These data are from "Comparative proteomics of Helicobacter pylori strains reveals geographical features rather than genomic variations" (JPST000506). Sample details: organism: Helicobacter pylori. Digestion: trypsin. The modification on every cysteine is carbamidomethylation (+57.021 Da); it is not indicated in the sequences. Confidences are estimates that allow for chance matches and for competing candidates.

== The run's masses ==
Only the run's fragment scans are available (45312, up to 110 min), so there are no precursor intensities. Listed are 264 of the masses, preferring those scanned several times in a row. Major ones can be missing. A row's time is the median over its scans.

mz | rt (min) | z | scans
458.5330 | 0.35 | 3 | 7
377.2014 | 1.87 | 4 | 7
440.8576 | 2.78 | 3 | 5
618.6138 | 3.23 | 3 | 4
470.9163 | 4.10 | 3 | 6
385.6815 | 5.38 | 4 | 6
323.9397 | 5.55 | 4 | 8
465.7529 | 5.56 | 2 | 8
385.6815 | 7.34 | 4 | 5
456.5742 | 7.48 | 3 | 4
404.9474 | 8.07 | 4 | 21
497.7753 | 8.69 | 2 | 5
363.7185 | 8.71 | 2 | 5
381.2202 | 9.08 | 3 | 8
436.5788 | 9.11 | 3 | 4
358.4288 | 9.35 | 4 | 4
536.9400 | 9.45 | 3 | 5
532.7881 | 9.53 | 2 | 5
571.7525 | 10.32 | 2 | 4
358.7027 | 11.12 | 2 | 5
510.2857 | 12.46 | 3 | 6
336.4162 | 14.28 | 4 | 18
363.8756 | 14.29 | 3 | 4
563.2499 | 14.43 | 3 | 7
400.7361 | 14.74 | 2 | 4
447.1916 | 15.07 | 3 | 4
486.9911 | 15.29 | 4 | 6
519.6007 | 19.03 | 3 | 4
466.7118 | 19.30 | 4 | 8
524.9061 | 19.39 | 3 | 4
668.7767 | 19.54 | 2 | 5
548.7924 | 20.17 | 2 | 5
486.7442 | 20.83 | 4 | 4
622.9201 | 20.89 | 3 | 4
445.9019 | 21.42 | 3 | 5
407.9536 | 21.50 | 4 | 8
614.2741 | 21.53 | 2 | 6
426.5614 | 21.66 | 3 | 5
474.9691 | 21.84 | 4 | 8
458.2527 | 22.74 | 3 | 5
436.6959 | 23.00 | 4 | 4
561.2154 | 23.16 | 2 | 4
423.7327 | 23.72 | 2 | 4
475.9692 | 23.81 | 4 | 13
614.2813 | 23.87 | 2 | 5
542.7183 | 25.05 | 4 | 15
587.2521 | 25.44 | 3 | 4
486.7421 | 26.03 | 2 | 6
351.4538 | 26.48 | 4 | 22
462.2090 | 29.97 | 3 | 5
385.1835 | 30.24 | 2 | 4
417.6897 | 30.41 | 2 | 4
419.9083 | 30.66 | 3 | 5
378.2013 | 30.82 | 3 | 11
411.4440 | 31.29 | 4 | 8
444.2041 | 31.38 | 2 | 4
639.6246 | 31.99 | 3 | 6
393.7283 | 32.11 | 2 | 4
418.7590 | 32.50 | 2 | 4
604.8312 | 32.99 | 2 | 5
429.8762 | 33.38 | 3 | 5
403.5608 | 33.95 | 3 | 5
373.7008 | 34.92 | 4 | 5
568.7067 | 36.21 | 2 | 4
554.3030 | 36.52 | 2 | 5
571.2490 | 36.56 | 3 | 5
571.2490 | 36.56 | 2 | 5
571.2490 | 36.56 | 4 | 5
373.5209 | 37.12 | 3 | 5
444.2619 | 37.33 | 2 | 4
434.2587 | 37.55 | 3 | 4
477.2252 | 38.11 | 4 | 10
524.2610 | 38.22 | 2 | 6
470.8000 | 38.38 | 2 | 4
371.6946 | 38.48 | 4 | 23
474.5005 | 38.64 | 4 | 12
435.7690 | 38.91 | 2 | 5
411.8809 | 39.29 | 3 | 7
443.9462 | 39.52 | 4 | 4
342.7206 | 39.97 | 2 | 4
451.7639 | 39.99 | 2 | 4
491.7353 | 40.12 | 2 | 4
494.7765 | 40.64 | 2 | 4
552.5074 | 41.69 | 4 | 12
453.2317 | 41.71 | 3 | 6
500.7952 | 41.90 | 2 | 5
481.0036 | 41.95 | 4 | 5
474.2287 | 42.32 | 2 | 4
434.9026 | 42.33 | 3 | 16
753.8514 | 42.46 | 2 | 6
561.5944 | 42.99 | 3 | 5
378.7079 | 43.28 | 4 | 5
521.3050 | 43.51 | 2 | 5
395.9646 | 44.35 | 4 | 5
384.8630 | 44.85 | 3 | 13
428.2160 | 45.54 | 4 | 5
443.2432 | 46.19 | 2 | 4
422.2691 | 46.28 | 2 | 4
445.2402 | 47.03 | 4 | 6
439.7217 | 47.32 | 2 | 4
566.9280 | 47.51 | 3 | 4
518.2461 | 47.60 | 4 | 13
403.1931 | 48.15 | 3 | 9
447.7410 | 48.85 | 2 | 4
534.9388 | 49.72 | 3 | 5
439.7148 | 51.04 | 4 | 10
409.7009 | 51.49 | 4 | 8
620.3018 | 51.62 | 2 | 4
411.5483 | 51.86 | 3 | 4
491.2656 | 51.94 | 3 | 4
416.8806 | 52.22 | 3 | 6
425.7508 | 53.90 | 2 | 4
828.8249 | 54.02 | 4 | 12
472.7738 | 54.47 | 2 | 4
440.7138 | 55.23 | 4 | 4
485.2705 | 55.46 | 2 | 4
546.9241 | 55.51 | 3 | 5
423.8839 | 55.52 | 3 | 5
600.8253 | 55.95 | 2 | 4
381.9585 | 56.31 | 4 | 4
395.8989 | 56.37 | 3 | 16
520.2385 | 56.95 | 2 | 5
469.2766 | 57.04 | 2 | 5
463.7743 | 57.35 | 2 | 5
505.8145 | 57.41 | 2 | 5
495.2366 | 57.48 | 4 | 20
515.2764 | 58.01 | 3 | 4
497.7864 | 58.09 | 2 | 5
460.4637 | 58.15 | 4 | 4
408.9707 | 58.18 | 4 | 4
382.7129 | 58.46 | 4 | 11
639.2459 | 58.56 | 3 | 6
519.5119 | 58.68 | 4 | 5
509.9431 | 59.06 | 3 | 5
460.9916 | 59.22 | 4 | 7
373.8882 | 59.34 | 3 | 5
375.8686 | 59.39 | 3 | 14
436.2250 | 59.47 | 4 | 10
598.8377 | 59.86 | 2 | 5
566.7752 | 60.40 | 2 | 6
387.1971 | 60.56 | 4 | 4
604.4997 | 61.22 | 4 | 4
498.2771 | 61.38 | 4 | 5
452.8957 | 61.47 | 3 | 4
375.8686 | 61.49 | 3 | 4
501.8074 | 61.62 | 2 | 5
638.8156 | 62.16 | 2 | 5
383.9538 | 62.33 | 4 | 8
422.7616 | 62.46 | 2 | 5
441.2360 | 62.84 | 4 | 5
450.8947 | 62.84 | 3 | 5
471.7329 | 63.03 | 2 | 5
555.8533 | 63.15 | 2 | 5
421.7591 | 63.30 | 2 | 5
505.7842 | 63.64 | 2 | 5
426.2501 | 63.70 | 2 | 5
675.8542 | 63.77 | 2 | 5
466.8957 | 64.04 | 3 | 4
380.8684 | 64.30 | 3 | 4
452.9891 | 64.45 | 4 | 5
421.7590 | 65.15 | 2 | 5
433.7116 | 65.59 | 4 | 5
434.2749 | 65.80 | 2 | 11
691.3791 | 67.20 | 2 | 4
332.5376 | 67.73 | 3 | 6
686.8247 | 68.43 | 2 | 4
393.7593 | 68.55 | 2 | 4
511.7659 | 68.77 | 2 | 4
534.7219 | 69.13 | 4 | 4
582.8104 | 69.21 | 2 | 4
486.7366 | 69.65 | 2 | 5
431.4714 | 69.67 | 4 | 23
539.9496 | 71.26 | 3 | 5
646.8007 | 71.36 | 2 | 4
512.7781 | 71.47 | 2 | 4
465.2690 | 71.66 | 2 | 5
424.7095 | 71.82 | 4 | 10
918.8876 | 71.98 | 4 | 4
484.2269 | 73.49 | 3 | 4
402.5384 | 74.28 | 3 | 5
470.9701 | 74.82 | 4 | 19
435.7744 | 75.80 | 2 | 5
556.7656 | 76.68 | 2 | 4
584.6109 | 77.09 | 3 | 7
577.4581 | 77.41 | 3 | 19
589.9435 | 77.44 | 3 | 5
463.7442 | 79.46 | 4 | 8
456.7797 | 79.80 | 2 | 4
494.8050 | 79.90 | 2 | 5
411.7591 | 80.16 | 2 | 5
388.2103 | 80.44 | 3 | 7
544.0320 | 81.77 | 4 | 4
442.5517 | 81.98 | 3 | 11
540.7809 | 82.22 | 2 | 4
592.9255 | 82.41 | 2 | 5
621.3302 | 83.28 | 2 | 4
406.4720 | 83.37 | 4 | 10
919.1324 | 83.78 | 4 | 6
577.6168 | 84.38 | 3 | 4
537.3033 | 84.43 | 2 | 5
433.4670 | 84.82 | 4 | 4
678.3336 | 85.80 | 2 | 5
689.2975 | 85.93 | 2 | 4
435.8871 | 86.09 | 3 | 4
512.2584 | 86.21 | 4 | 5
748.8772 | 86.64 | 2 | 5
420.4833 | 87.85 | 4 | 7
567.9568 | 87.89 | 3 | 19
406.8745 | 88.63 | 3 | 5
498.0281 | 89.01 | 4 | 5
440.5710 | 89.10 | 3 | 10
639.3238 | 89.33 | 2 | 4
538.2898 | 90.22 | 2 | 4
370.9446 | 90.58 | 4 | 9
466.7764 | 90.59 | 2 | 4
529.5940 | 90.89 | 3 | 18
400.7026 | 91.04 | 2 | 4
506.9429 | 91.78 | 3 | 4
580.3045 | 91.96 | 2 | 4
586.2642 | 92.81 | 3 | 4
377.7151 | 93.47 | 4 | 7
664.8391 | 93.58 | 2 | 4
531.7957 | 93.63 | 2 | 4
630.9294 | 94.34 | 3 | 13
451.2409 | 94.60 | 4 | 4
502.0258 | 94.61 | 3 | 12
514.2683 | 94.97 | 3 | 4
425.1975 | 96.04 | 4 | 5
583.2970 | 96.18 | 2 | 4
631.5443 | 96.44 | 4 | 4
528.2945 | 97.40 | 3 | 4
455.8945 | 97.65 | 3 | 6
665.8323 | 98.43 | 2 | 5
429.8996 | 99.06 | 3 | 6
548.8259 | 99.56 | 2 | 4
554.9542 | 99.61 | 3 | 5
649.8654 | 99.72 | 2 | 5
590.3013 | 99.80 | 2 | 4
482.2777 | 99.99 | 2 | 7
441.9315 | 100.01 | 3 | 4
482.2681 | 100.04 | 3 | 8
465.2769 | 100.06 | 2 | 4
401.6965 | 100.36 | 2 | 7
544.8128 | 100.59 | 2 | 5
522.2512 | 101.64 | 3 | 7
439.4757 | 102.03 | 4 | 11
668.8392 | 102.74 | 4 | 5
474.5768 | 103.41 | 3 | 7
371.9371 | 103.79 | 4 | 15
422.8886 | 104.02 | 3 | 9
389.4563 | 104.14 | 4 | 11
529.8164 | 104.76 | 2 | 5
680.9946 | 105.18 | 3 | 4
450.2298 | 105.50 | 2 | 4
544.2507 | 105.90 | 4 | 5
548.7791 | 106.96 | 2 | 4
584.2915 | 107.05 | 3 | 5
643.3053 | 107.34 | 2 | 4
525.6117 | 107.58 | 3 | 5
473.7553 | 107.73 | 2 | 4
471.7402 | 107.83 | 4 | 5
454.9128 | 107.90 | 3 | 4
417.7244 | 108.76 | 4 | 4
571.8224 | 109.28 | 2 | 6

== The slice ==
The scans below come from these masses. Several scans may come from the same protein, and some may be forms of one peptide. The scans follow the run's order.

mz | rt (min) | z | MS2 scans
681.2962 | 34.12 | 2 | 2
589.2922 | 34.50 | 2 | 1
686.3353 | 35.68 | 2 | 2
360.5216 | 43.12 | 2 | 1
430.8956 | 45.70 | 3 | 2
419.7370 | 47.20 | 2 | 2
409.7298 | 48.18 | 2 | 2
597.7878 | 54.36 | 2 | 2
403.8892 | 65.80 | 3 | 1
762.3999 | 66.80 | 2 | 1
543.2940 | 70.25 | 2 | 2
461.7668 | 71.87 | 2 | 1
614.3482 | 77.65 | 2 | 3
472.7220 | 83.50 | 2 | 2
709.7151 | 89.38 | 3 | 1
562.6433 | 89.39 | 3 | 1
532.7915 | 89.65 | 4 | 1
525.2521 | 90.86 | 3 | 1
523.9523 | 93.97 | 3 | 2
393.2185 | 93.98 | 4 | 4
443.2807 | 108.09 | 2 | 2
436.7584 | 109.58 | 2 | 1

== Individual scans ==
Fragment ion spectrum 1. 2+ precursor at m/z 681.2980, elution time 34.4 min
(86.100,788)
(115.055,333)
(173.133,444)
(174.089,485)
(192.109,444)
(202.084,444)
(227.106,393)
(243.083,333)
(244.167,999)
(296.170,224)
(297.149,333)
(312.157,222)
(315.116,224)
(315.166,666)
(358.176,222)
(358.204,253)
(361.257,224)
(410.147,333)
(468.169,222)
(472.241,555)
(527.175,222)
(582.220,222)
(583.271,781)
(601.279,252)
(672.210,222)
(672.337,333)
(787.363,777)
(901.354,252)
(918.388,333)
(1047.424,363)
Ion assignments: 244.17 -> y2, 787.36 -> y7, 315.17 -> b3, 174.09 -> a2, 202.08 -> b2, 1047.42 -> y9, 672.34 -> y6, 918.39 -> y8, 358.20 -> y3
Peptide call: NSLEMDAENNPK
Confidence in the match: very strong, 99%
Source protein: Signal peptidase I (lepB, O25300)

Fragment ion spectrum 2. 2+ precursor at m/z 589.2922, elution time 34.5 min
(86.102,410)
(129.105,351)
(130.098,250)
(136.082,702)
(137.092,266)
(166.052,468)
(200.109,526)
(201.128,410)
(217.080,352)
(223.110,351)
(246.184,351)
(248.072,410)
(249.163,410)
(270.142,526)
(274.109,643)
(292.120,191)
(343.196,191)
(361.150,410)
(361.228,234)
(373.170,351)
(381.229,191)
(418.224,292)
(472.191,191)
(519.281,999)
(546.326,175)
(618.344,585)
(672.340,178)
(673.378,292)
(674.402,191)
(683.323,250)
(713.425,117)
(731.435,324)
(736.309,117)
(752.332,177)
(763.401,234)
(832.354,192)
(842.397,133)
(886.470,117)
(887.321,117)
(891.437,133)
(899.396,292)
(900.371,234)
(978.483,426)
Ion assignments: 519.28 -> y5, 618.34 -> y6, 978.48 -> y9, 246.18 -> y2, 373.17 -> internal VTGD, 731.44 -> y7, 418.22 -> y4, 343.20 -> y3-H2O, 713.43 -> y7-H2O
Peptide call: AQSCLVTGDVK
Confidence in the match: very strong, 99%
Source protein: GTP cyclohydrolase 1 type 2 homolog (F7218_04350, A0A7K1P0U5)

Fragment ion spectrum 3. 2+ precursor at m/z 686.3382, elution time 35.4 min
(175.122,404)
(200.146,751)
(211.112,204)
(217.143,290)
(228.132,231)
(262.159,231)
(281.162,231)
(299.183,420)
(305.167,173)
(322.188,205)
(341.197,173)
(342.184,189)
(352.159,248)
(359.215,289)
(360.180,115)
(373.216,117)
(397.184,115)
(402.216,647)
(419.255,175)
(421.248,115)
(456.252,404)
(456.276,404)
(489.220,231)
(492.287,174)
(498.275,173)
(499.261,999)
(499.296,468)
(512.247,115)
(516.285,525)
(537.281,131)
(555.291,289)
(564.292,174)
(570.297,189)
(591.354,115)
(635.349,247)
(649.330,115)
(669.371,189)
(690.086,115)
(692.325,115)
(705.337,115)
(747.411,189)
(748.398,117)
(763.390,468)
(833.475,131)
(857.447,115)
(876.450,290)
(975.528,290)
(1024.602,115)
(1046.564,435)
Ion assignments: nothing assigned
Peptide call: unknown

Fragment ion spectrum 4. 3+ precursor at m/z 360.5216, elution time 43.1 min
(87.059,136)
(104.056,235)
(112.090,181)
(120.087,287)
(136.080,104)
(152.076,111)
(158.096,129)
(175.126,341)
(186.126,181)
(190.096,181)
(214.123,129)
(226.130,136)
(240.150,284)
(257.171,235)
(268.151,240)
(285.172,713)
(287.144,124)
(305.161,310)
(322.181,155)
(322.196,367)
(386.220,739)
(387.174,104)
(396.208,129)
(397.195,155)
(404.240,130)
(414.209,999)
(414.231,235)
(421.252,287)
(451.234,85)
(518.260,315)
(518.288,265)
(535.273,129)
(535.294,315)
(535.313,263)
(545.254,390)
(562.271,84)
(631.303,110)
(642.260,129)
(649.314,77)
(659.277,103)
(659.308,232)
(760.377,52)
Ion assignments: 414.21 -> b3, 386.22 -> a3, 285.17 -> b2, 545.25 -> b4, 535.29 -> y4, 305.16 -> y2-NH3, 421.25 -> y3, 268.15 -> y4 2+, 257.17 -> a2, 642.26 -> b5-NH3, 649.31 -> y5-NH3
Peptide call: RQEMNVFR
Confidence in the match: strong, 90%
Source protein: Tryptophan synthase beta chain (trpB, P56142)

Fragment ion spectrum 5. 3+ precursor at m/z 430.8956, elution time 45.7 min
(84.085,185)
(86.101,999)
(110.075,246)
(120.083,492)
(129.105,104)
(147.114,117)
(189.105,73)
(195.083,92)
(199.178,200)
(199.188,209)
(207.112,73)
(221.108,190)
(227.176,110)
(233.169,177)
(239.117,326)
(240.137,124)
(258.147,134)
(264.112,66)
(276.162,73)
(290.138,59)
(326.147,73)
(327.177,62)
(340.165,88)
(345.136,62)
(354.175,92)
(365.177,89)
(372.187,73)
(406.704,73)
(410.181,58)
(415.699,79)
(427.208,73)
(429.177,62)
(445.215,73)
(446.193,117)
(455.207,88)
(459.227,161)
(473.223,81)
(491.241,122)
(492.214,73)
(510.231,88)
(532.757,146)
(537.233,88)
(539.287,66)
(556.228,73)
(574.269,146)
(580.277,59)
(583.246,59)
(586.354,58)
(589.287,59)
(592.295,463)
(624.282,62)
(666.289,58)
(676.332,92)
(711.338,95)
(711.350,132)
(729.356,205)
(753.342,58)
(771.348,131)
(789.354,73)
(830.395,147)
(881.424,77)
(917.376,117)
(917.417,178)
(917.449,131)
Ion assignments: 120.08 -> Imm-F, 592.30 -> y5, 729.36 -> y6, 199.18 -> a2, 917.42 -> y8, 459.23 -> y8 2+, 830.40 -> y7, 532.76 -> y9 2+, 258.15 -> y2-H2O, 491.24 -> y4, 147.11 -> y1, 227.18 -> b2, 711.34 -> y6-H2O, 365.18 -> y6 2+, 415.70 -> y7 2+, 326.15 -> internal STH, 372.19 -> y3-H2O, 406.70 -> y7-H2O 2+, 589.29 -> y10 2+
Peptide call: ILFSTHTTNEK
Confidence in the match: very strong, 99%
Source protein: Homoserine dehydrogenase (hom, Q9ZL20)

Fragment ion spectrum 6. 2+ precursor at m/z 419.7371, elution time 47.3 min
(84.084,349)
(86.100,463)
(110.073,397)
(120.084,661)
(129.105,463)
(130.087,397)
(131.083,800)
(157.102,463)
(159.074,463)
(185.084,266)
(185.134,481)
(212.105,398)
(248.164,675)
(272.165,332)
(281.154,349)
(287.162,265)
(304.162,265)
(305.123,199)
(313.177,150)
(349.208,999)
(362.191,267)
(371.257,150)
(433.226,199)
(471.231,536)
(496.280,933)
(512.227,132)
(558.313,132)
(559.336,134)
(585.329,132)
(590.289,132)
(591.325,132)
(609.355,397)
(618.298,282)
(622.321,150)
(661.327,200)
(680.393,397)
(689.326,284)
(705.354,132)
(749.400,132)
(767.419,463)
Ion assignments: 349.21 -> y3, 496.28 -> y4, 131.08 -> a2, 248.16 -> y2, 120.08 -> Imm-F, 159.07 -> b2, 767.42 -> y7, 212.11 -> b3-H2O, 130.09 -> y1-NH3, 609.36 -> y5, 680.39 -> y6, 591.33 -> b6
Peptide call: ASALFTTK
Confidence in the match: very strong, 99%
Source protein: Outer membrane protein C (F7218_06845, A0A7K1P1U7)

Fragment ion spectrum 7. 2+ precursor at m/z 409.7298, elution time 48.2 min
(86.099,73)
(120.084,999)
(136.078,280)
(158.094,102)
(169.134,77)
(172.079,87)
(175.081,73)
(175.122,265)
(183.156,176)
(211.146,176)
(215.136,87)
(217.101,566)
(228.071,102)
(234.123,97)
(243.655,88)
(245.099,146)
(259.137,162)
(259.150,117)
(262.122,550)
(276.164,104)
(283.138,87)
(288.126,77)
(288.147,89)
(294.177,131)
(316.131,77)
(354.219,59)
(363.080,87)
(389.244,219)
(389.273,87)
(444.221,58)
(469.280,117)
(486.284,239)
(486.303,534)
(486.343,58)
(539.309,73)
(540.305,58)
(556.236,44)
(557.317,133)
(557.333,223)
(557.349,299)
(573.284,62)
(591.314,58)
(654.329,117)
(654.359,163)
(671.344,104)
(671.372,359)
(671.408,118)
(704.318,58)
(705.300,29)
Ion assignments: 262.12 -> b2, 486.30 -> y4, 671.37 -> y6, 175.12 -> y1, 557.33 -> y5, 389.24 -> y3, 654.36 -> y6-NH3, 259.14 -> y2-NH3, 469.28 -> y4-NH3, 276.16 -> y2, 158.09 -> y1-NH3, 234.12 -> a2, 243.66 -> y4 2+, 283.14 -> internal NAP, 316.13 -> b3-NH3, 86.10 -> Imm-L/I, 540.31 -> y5-NH3
Peptide call: FNAPLTR
Confidence in the match: very strong, 99%
Source protein: a variant or close relative of Replicative DNA helicase DnaB (dnaB, O25916)

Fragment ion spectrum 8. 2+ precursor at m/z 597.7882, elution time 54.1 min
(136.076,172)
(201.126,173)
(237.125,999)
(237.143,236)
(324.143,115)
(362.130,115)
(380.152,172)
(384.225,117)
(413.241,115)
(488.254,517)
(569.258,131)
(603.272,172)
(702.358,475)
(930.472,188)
Ion assignments: 237.13 -> a2, 488.25 -> y4, 702.36 -> y6, 930.47 -> y8, 136.08 -> Imm-Y, 380.15 -> b3, 362.13 -> b3-H2O
Peptide call: TYDIVDGQQR
Confidence in the match: strong, 90%
Source protein: DUF262 domain-containing protein (A0A6F8ESV2)

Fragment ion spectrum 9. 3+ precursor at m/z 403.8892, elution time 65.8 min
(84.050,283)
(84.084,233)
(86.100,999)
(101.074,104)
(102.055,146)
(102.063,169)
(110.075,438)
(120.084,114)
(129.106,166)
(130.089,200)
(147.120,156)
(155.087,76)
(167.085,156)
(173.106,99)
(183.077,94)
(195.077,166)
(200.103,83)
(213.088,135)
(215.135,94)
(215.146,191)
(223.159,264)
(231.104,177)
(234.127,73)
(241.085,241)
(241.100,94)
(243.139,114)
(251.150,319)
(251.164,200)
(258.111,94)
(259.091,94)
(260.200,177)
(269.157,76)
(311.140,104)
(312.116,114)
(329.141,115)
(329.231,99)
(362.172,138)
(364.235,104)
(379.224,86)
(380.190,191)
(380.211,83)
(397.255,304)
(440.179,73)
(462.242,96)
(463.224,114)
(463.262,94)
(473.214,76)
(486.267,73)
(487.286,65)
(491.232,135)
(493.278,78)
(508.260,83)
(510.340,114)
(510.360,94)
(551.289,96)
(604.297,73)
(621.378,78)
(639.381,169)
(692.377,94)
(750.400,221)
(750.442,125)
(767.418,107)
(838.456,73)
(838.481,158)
Ion assignments: 397.26 -> y3, 260.20 -> y2, 639.38 -> y5, 838.48 -> y7, 102.06 -> Imm-E, 243.14 -> b2, 510.34 -> y4, 215.14 -> a2, 621.38 -> y5-H2O
Peptide call: IEEAQELHLK
Confidence in the match: strong, 90%
Source protein: a variant or close relative of Replicative DNA helicase DnaB (dnaB, O25916)

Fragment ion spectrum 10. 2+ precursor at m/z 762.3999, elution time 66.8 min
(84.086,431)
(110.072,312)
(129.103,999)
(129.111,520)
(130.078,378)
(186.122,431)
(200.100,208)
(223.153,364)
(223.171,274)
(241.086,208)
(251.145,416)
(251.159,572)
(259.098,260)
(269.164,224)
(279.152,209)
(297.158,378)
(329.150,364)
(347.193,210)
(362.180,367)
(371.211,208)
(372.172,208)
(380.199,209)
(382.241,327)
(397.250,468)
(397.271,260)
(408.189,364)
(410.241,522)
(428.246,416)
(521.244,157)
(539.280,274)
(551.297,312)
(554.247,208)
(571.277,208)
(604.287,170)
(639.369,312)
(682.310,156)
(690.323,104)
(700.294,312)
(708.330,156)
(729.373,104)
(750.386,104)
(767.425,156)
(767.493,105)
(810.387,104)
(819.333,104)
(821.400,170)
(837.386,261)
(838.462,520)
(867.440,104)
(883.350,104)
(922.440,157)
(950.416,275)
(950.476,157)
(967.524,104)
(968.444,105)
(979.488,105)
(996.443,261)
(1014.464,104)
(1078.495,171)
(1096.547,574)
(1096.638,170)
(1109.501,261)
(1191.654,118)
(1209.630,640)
Relative to scan 9, the neutral mass is about 314.14 Da heavier. The peaks in common include scan 9's y3, y5 and y7.
Ion assignments: 1209.63 -> y10, 1096.55 -> y9, 410.24 -> b4-H2O, 838.46 -> y7, 397.25 -> y3, 428.25 -> b4, 297.16 -> b3-H2O, 110.07 -> Imm-H, 639.37 -> y5, 539.28 -> b5-H2O, 996.44 -> b9-H2O, 372.17 -> internal IEE, 950.48 -> y8-NH3, 767.43 -> y6, 967.52 -> y8, 1014.46 -> b9
Peptide call: EGKIEEAQELHLK
Confidence in the match: very strong, 99%
Source protein: a variant or close relative of Replicative DNA helicase DnaB (dnaB, O25916)

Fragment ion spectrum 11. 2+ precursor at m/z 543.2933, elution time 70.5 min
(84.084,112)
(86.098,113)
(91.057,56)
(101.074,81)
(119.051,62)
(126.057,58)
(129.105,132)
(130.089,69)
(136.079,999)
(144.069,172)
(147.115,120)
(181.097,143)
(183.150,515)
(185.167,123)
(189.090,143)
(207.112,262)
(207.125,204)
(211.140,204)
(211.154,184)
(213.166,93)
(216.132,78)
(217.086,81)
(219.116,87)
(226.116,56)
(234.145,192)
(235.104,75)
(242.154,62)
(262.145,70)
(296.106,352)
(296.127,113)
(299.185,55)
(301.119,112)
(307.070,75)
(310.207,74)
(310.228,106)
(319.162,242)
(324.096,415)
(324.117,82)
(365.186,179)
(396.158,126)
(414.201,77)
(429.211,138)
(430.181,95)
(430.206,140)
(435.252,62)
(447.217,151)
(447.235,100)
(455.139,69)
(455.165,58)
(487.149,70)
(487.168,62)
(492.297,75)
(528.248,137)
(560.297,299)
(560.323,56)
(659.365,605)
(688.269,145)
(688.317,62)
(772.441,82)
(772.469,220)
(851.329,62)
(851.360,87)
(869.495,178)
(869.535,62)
Ion assignments: 659.37 -> y6, 560.30 -> y5, 319.16 -> y3, 772.47 -> y7, 869.50 -> y8, 447.22 -> y4, 189.09 -> a2, 429.21 -> y4-H2O, 147.12 -> y1, 86.10 -> Imm-L/I, 296.13 -> b3-H2O, 217.09 -> b2, 414.20 -> internal LQGD, 262.15 -> y2, 435.25 -> y8 2+
Peptide call: DTPIVLQGDK
Confidence in the match: very strong, 99%
Source protein: Biopolymer transporter ExbD (F7218_03230, A0A0K9MPI7)

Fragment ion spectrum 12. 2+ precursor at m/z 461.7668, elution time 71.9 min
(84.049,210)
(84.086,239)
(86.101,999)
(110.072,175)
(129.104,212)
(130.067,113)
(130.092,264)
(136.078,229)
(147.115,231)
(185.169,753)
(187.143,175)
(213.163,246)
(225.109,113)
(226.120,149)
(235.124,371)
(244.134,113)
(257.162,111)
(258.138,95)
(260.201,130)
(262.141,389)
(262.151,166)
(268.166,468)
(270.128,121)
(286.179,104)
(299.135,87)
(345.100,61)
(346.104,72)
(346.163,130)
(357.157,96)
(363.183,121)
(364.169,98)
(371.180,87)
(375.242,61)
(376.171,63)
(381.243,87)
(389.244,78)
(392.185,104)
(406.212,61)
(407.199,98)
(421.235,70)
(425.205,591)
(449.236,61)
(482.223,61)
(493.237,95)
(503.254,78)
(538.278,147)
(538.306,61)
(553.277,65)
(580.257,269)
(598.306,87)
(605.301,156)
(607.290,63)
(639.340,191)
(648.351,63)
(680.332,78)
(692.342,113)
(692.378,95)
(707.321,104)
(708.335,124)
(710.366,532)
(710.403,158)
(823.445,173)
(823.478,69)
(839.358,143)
Ion assignments: 425.21 -> y3, 710.37 -> y6, 268.17 -> internal LAT-H2O, 262.14 -> y2, 213.16 -> b2, 147.12 -> y1, 136.08 -> Imm-Y, 129.10 -> y1-H2O, 639.34 -> y5, 823.45 -> y7, 538.28 -> y4, 244.13 -> y2-H2O, 286.18 -> internal LAT, 392.19 -> internal LYD, 407.20 -> y3-H2O
Peptide call: VLATLYDK
Confidence in the match: very strong, 99%
Source protein: DUF262 domain-containing protein (A0A6F8ESV2)

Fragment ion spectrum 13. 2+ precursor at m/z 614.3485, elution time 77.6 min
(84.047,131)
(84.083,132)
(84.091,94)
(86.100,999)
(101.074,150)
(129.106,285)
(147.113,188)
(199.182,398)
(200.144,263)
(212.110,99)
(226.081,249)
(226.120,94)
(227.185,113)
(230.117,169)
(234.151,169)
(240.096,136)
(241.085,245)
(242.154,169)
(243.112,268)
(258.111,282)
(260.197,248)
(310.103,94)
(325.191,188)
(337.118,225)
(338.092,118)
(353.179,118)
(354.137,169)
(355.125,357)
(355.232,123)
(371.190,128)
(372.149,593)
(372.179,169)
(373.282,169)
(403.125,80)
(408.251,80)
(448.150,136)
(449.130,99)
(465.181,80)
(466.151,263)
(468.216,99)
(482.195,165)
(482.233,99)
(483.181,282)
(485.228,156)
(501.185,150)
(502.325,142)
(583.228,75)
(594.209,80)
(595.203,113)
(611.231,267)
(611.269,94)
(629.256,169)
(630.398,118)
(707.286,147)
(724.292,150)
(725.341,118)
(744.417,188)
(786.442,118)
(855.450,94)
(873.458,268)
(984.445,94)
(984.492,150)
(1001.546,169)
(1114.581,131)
Ion assignments: 199.18 -> a2, 873.46 -> y7, 260.20 -> y2, 147.11 -> y1, 744.42 -> y6, 373.28 -> y3, 1001.55 -> y8, 984.49 -> y8-NH3, 502.33 -> y4, 355.23 -> b3, 855.45 -> y7-H2O
Peptide call: ILQENQEIIK
Confidence in the match: very strong, 99%
Source protein: Homoserine dehydrogenase (hom, Q9ZL20)

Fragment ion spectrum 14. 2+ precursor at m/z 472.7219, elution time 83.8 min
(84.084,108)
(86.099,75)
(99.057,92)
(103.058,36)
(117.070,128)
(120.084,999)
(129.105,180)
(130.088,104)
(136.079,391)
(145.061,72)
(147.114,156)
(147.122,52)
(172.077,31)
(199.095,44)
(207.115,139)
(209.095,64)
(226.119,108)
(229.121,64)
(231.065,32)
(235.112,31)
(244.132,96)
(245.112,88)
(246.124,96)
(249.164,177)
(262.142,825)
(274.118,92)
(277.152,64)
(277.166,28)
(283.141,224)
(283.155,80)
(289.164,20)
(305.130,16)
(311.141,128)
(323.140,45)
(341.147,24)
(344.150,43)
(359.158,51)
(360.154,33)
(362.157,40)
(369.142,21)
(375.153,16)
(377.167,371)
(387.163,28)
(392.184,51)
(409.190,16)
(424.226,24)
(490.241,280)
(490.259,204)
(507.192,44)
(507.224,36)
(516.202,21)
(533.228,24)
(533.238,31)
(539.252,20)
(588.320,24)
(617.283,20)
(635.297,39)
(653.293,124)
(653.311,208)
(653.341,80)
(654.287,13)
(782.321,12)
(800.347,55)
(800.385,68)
Ion assignments: 120.08 -> Imm-F, 262.14 -> y2, 377.17 -> y3, 653.31 -> y5, 490.26 -> y4, 147.11 -> y1, 311.14 -> internal FY, 130.09 -> y1-NH3, 244.13 -> y2-H2O, 274.12 -> b3-H2O, 245.11 -> y2-NH3, 86.10 -> Imm-L/I, 145.06 -> b2, 800.39 -> y6, 229.12 -> internal LD, 392.18 -> y6-NH3 2+, 359.16 -> y3-H2O, 635.30 -> y5-H2O, 424.23 -> internal FYL, 539.25 -> internal FYLD
Peptide call: GSFYLDDK
Confidence in the match: very strong, 99%
Source protein: Biopolymer transporter ExbD (F7218_03230, A0A0K9MPI7)

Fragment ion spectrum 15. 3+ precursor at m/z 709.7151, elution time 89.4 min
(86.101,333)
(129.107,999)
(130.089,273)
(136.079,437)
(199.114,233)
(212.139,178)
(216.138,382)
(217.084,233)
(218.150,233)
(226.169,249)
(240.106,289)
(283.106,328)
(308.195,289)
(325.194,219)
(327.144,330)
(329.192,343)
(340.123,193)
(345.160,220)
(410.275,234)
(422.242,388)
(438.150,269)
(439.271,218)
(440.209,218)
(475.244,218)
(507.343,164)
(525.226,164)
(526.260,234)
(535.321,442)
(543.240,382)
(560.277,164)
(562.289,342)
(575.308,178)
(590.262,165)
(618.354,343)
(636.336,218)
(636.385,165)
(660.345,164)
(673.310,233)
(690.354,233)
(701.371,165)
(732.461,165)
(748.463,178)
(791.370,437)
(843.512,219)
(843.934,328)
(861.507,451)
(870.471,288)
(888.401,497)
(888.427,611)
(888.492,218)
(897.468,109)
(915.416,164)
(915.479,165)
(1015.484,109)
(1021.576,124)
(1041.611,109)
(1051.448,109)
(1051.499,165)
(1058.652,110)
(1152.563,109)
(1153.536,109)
Ion assignments: 888.43 -> y8, 535.32 -> internal PPINL, 422.24 -> internal PPIN, 216.14 -> b2, 543.24 -> internal PTQSE, 618.35 -> b6-NH3, 562.29 -> y5, 843.93 -> y15 2+, 308.20 -> internal PPI, 526.26 -> y9 2+, 218.15 -> y2, 673.31 -> y6-NH3, 690.35 -> y6, 475.24 -> y4, 212.14 -> b4-H2O 2+, 748.46 -> b7, 1051.50 -> y9, 1058.65 -> b10-H2O, 1152.56 -> y10
Peptide call: SKPKPPINLTYPTQSEQAK
Confidence in the match: very strong, 99%
Source protein: Motility associated factor glycosyltransferase family protein (F7218_01795, A0A7K1NYX0)

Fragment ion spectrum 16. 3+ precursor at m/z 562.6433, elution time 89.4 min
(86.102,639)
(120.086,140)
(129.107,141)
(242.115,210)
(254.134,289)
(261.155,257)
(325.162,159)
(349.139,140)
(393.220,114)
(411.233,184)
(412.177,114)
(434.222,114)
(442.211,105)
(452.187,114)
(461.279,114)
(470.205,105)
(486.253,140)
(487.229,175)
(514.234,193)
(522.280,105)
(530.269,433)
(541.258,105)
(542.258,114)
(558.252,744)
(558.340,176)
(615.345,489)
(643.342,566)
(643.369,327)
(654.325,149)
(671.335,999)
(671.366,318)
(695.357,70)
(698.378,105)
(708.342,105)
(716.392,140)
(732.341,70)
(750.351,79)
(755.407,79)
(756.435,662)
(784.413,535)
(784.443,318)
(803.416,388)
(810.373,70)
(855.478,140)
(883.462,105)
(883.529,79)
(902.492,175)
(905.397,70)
Ion assignments: 671.34 -> b6, 756.44 -> a7, 615.35 -> y6, 803.42 -> y8, 784.44 -> b7, 261.16 -> y2, 242.12 -> internal GPS, 487.23 -> b4, 902.49 -> y9, 654.33 -> b6-NH3, 716.39 -> y7, 461.28 -> y4, 470.21 -> b4-NH3, 698.38 -> y7-H2O
Peptide call: NRDTAIIVSTGPSLNK
Confidence in the match: very strong, 99%
Source protein: Motility associated factor glycosyltransferase family protein (F7218_01795, A0A7K1NYX0)

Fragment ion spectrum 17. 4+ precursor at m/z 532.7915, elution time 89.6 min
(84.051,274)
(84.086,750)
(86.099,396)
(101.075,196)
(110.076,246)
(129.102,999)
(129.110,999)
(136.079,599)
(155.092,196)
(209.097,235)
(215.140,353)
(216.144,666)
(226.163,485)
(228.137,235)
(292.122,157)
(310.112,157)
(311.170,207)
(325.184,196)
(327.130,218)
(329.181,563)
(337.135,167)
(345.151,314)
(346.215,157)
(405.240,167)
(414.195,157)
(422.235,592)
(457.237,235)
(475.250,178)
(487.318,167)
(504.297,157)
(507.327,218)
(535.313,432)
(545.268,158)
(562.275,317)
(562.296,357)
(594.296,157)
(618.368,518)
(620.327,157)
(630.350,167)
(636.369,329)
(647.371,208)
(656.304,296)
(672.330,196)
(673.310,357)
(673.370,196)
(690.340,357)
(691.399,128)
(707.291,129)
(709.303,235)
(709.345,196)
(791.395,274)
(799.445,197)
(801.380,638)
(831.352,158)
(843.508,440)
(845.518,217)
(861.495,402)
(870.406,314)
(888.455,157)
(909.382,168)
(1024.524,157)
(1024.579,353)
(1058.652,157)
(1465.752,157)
Ion assignments: 129.10 -> y1-H2O, 136.08 -> Imm-Y, 329.18 -> y3-NH3, 618.37 -> b6-NH3, 86.10 -> Imm-L/I, 673.31 -> y6-NH3, 690.34 -> y6, 636.37 -> internal PPINLT, 562.28 -> y5, 791.40 -> y7, 457.24 -> y4-H2O, 672.33 -> y6-H2O, 475.25 -> y4, 346.22 -> y3, 1058.65 -> b10-H2O, 888.46 -> y8
Peptide call: SKPKPPINLTYPTQSEQAK as its M+1 isotope
Confidence in the match: strong, 85%
Alternatives: SKPKPPIN[Deamidated]LTYPTQSEQAK, very weak, 5%
Deamidation and a 13C precursor both add about 1 Da.
Source protein: Motility associated factor glycosyltransferase family protein (F7218_01795, A0A7K1NYX0)

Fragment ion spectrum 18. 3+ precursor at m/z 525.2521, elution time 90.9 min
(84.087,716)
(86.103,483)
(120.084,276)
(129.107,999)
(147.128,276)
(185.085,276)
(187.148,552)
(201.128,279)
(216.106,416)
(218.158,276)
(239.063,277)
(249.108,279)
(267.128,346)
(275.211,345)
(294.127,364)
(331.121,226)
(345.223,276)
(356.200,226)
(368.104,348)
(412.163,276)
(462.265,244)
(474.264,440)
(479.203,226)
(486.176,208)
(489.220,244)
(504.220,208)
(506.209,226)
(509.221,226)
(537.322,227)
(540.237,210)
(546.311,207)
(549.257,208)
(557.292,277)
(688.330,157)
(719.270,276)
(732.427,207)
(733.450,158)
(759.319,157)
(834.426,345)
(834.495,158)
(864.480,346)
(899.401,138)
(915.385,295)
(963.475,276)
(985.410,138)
Ion assignments: nothing assigned
Peptide call: not identified

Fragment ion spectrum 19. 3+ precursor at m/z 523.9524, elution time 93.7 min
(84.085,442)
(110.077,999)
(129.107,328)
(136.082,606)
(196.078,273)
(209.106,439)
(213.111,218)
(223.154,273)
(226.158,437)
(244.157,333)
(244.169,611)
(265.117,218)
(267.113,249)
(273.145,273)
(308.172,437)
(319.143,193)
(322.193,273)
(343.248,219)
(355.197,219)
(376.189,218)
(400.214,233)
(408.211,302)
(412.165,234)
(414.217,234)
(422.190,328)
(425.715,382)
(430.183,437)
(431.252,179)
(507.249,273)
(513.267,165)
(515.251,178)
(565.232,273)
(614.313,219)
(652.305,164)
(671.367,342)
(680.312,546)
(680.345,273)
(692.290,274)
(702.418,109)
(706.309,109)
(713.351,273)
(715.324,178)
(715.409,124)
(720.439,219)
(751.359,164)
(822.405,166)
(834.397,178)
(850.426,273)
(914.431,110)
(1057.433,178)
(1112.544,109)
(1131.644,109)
Ion assignments: 244.17 -> y2, 308.17 -> b3, 425.72 -> b7 2+, 507.25 -> b8 2+, 713.35 -> b6, 850.43 -> b7, 720.44 -> y6, 702.42 -> y6-H2O, 1112.54 -> b9
Peptide call: VAHIYEHYVLTPK
Confidence in the match: very strong, 99%
Source protein: Outer membrane protein C (F7218_06845, A0A7K1P1U7)

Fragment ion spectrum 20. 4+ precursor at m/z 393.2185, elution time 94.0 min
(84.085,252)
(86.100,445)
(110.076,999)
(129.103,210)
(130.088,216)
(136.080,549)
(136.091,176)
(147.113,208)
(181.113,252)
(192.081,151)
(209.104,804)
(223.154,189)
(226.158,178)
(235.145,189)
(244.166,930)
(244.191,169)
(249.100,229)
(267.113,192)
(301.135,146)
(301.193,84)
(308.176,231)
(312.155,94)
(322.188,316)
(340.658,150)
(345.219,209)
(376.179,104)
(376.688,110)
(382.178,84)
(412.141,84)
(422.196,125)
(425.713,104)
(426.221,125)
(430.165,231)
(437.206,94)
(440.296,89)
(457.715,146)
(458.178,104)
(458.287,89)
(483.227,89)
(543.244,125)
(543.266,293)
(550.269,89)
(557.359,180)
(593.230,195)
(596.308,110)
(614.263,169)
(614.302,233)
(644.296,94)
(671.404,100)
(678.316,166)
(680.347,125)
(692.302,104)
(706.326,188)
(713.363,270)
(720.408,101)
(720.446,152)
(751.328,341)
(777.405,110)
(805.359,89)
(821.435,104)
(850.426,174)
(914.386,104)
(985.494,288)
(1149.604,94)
The same neutral mass as scan 19, in a different charge state and at about the same time. The peaks in common include that scan's b3, b6, b7, b7 2+ and y2.
Ion assignments: 244.17 -> y2, 713.36 -> b6, 308.18 -> b3, 130.09 -> y1-NH3, 129.10 -> y1-H2O, 345.22 -> y3, 147.11 -> y1, 557.36 -> y5, 226.16 -> y2-H2O, 850.43 -> b7, 425.71 -> b7 2+, 1149.60 -> y9
Peptide call: VAHIYEHYVLTPK
Confidence in the match: very strong, 99%
Source protein: Outer membrane protein C (F7218_06845, A0A7K1P1U7)

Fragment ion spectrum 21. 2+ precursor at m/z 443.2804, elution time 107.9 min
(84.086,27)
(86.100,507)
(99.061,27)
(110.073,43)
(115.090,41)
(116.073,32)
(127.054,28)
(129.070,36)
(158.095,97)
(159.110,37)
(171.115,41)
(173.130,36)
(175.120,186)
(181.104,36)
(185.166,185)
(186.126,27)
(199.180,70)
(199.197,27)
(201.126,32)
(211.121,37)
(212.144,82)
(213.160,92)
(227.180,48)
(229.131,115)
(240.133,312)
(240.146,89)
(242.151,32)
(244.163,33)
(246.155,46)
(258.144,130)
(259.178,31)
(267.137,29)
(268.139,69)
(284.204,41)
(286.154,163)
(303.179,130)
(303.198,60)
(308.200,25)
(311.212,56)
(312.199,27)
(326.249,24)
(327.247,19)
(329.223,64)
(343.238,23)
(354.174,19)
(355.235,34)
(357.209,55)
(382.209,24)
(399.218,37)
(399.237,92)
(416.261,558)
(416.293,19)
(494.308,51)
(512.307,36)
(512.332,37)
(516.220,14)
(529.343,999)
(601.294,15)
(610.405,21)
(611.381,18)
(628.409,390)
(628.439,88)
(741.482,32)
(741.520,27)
Ion assignments: 529.34 -> y5, 416.26 -> y4, 628.41 -> y6, 240.13 -> b3-H2O, 175.12 -> y1, 185.17 -> internal LV-CO, 286.15 -> y3-NH3, 258.14 -> b3, 303.18 -> y3, 229.13 -> y2-NH3, 158.10 -> y1-NH3, 399.24 -> y4-NH3, 213.16 -> internal LV, 357.21 -> b4, 246.16 -> y2, 355.24 -> internal IIGA, 242.15 -> internal IGA, 611.38 -> y6-NH3
Peptide call: GSLVIIGAR
Confidence in the match: weak, 50%
Alternatives: GSLVILGAR, weak, 50%
Leucine and isoleucine cannot be told apart here.
Source protein: Replicative DNA helicase DnaB (dnaB, O25916)

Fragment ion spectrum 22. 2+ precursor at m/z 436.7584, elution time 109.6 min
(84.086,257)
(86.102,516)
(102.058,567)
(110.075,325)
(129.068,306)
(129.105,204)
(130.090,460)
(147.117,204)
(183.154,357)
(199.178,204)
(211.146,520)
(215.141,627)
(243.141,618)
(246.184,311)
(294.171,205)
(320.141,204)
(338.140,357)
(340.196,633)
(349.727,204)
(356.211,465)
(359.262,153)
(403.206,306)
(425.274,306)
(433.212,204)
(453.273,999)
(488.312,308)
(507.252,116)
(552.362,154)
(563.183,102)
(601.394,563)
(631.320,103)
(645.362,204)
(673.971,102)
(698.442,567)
Ion assignments: 698.44 -> y6, 601.39 -> y5, 246.18 -> y2, 488.31 -> y4, 349.73 -> y6 2+, 359.26 -> y3
Peptide call: SSPLELVK
Confidence in the match: very strong, 99%
Source protein: Ribosomal RNA large subunit methyltransferase H (rlmH, O25603)

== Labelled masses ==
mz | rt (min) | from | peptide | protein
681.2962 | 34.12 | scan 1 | NSLEMDAENNPK | lepB
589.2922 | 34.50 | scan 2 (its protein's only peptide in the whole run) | AQSCLVTGDVK | GTP cyclohydrolase 1 type 2 homolog (A0A7K1P0U5) (rests on one peptide)
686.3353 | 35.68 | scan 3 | unknown | -
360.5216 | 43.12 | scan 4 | RQEMNVFR | trpB
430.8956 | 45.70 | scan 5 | ILFSTHTTNEK | hom
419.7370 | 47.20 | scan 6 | ASALFTTK | Outer membrane protein C (A0A7K1P1U7)
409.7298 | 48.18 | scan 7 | FNAPLTR | a variant or close relative of dnaB
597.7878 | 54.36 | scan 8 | TYDIVDGQQR | DUF262 domain-containing protein (A0A6F8ESV2)
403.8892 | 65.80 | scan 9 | IEEAQELHLK | a variant or close relative of dnaB
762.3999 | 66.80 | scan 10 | EGKIEEAQELHLK | a variant or close relative of dnaB
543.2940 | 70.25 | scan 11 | DTPIVLQGDK | Biopolymer transporter ExbD (A0A0K9MPI7)
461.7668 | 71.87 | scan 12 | VLATLYDK | DUF262 domain-containing protein (A0A6F8ESV2)
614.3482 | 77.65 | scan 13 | ILQENQEIIK | hom
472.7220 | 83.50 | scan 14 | GSFYLDDK | Biopolymer transporter ExbD (A0A0K9MPI7)
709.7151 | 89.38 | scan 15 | SKPKPPINLTYPTQSEQAK | Motility associated factor glycosyltransferase family protein (A0A7K1NYX0)
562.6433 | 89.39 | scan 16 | NRDTAIIVSTGPSLNK | Motility associated factor glycosyltransferase family protein (A0A7K1NYX0)
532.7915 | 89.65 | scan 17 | SKPKPPINLTYPTQSEQAK as its M+1 isotope | Motility associated factor glycosyltransferase family protein (A0A7K1NYX0)
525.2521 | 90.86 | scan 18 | unknown | -
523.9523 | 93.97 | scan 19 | VAHIYEHYVLTPK | Outer membrane protein C (A0A7K1P1U7)
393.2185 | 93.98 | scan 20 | VAHIYEHYVLTPK | Outer membrane protein C (A0A7K1P1U7)
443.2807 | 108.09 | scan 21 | GSLVIIGAR (I or L uncertain) | dnaB
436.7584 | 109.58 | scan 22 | SSPLELVK | rlmH

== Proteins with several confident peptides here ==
- Scans 5 and 13: 2 peptides of Homoserine dehydrogenase (hom, Q9ZL20). These scans cover residues 22-31 and 385-395 of its 421 residues.
- Scans 6, 19 and 20: 2 peptides of Outer membrane protein C (F7218_06845, A0A7K1P1U7). These scans cover residues 102-109 and 305-317 of its 706 residues.
- Scans 7, 9, 10 and 21: 4 peptides of Replicative DNA helicase DnaB (dnaB, O25916) or of its close relatives.
- Scans 8 and 12: 2 peptides of DUF262 domain-containing protein (A0A6F8ESV2). These scans cover residues 80-89 and 99-106 of its 598 residues.
- Scans 11 and 14: 2 peptides of Biopolymer transporter ExbD (F7218_03230, A0A0K9MPI7). These scans cover residues 66-73 and 90-99 of its 133 residues.
- Scans 15, 16 and 17: 2 peptides of Motility associated factor glycosyltransferase family protein (F7218_01795, A0A7K1NYX0). These scans cover residues 230-245 and 468-486 of its 628 residues.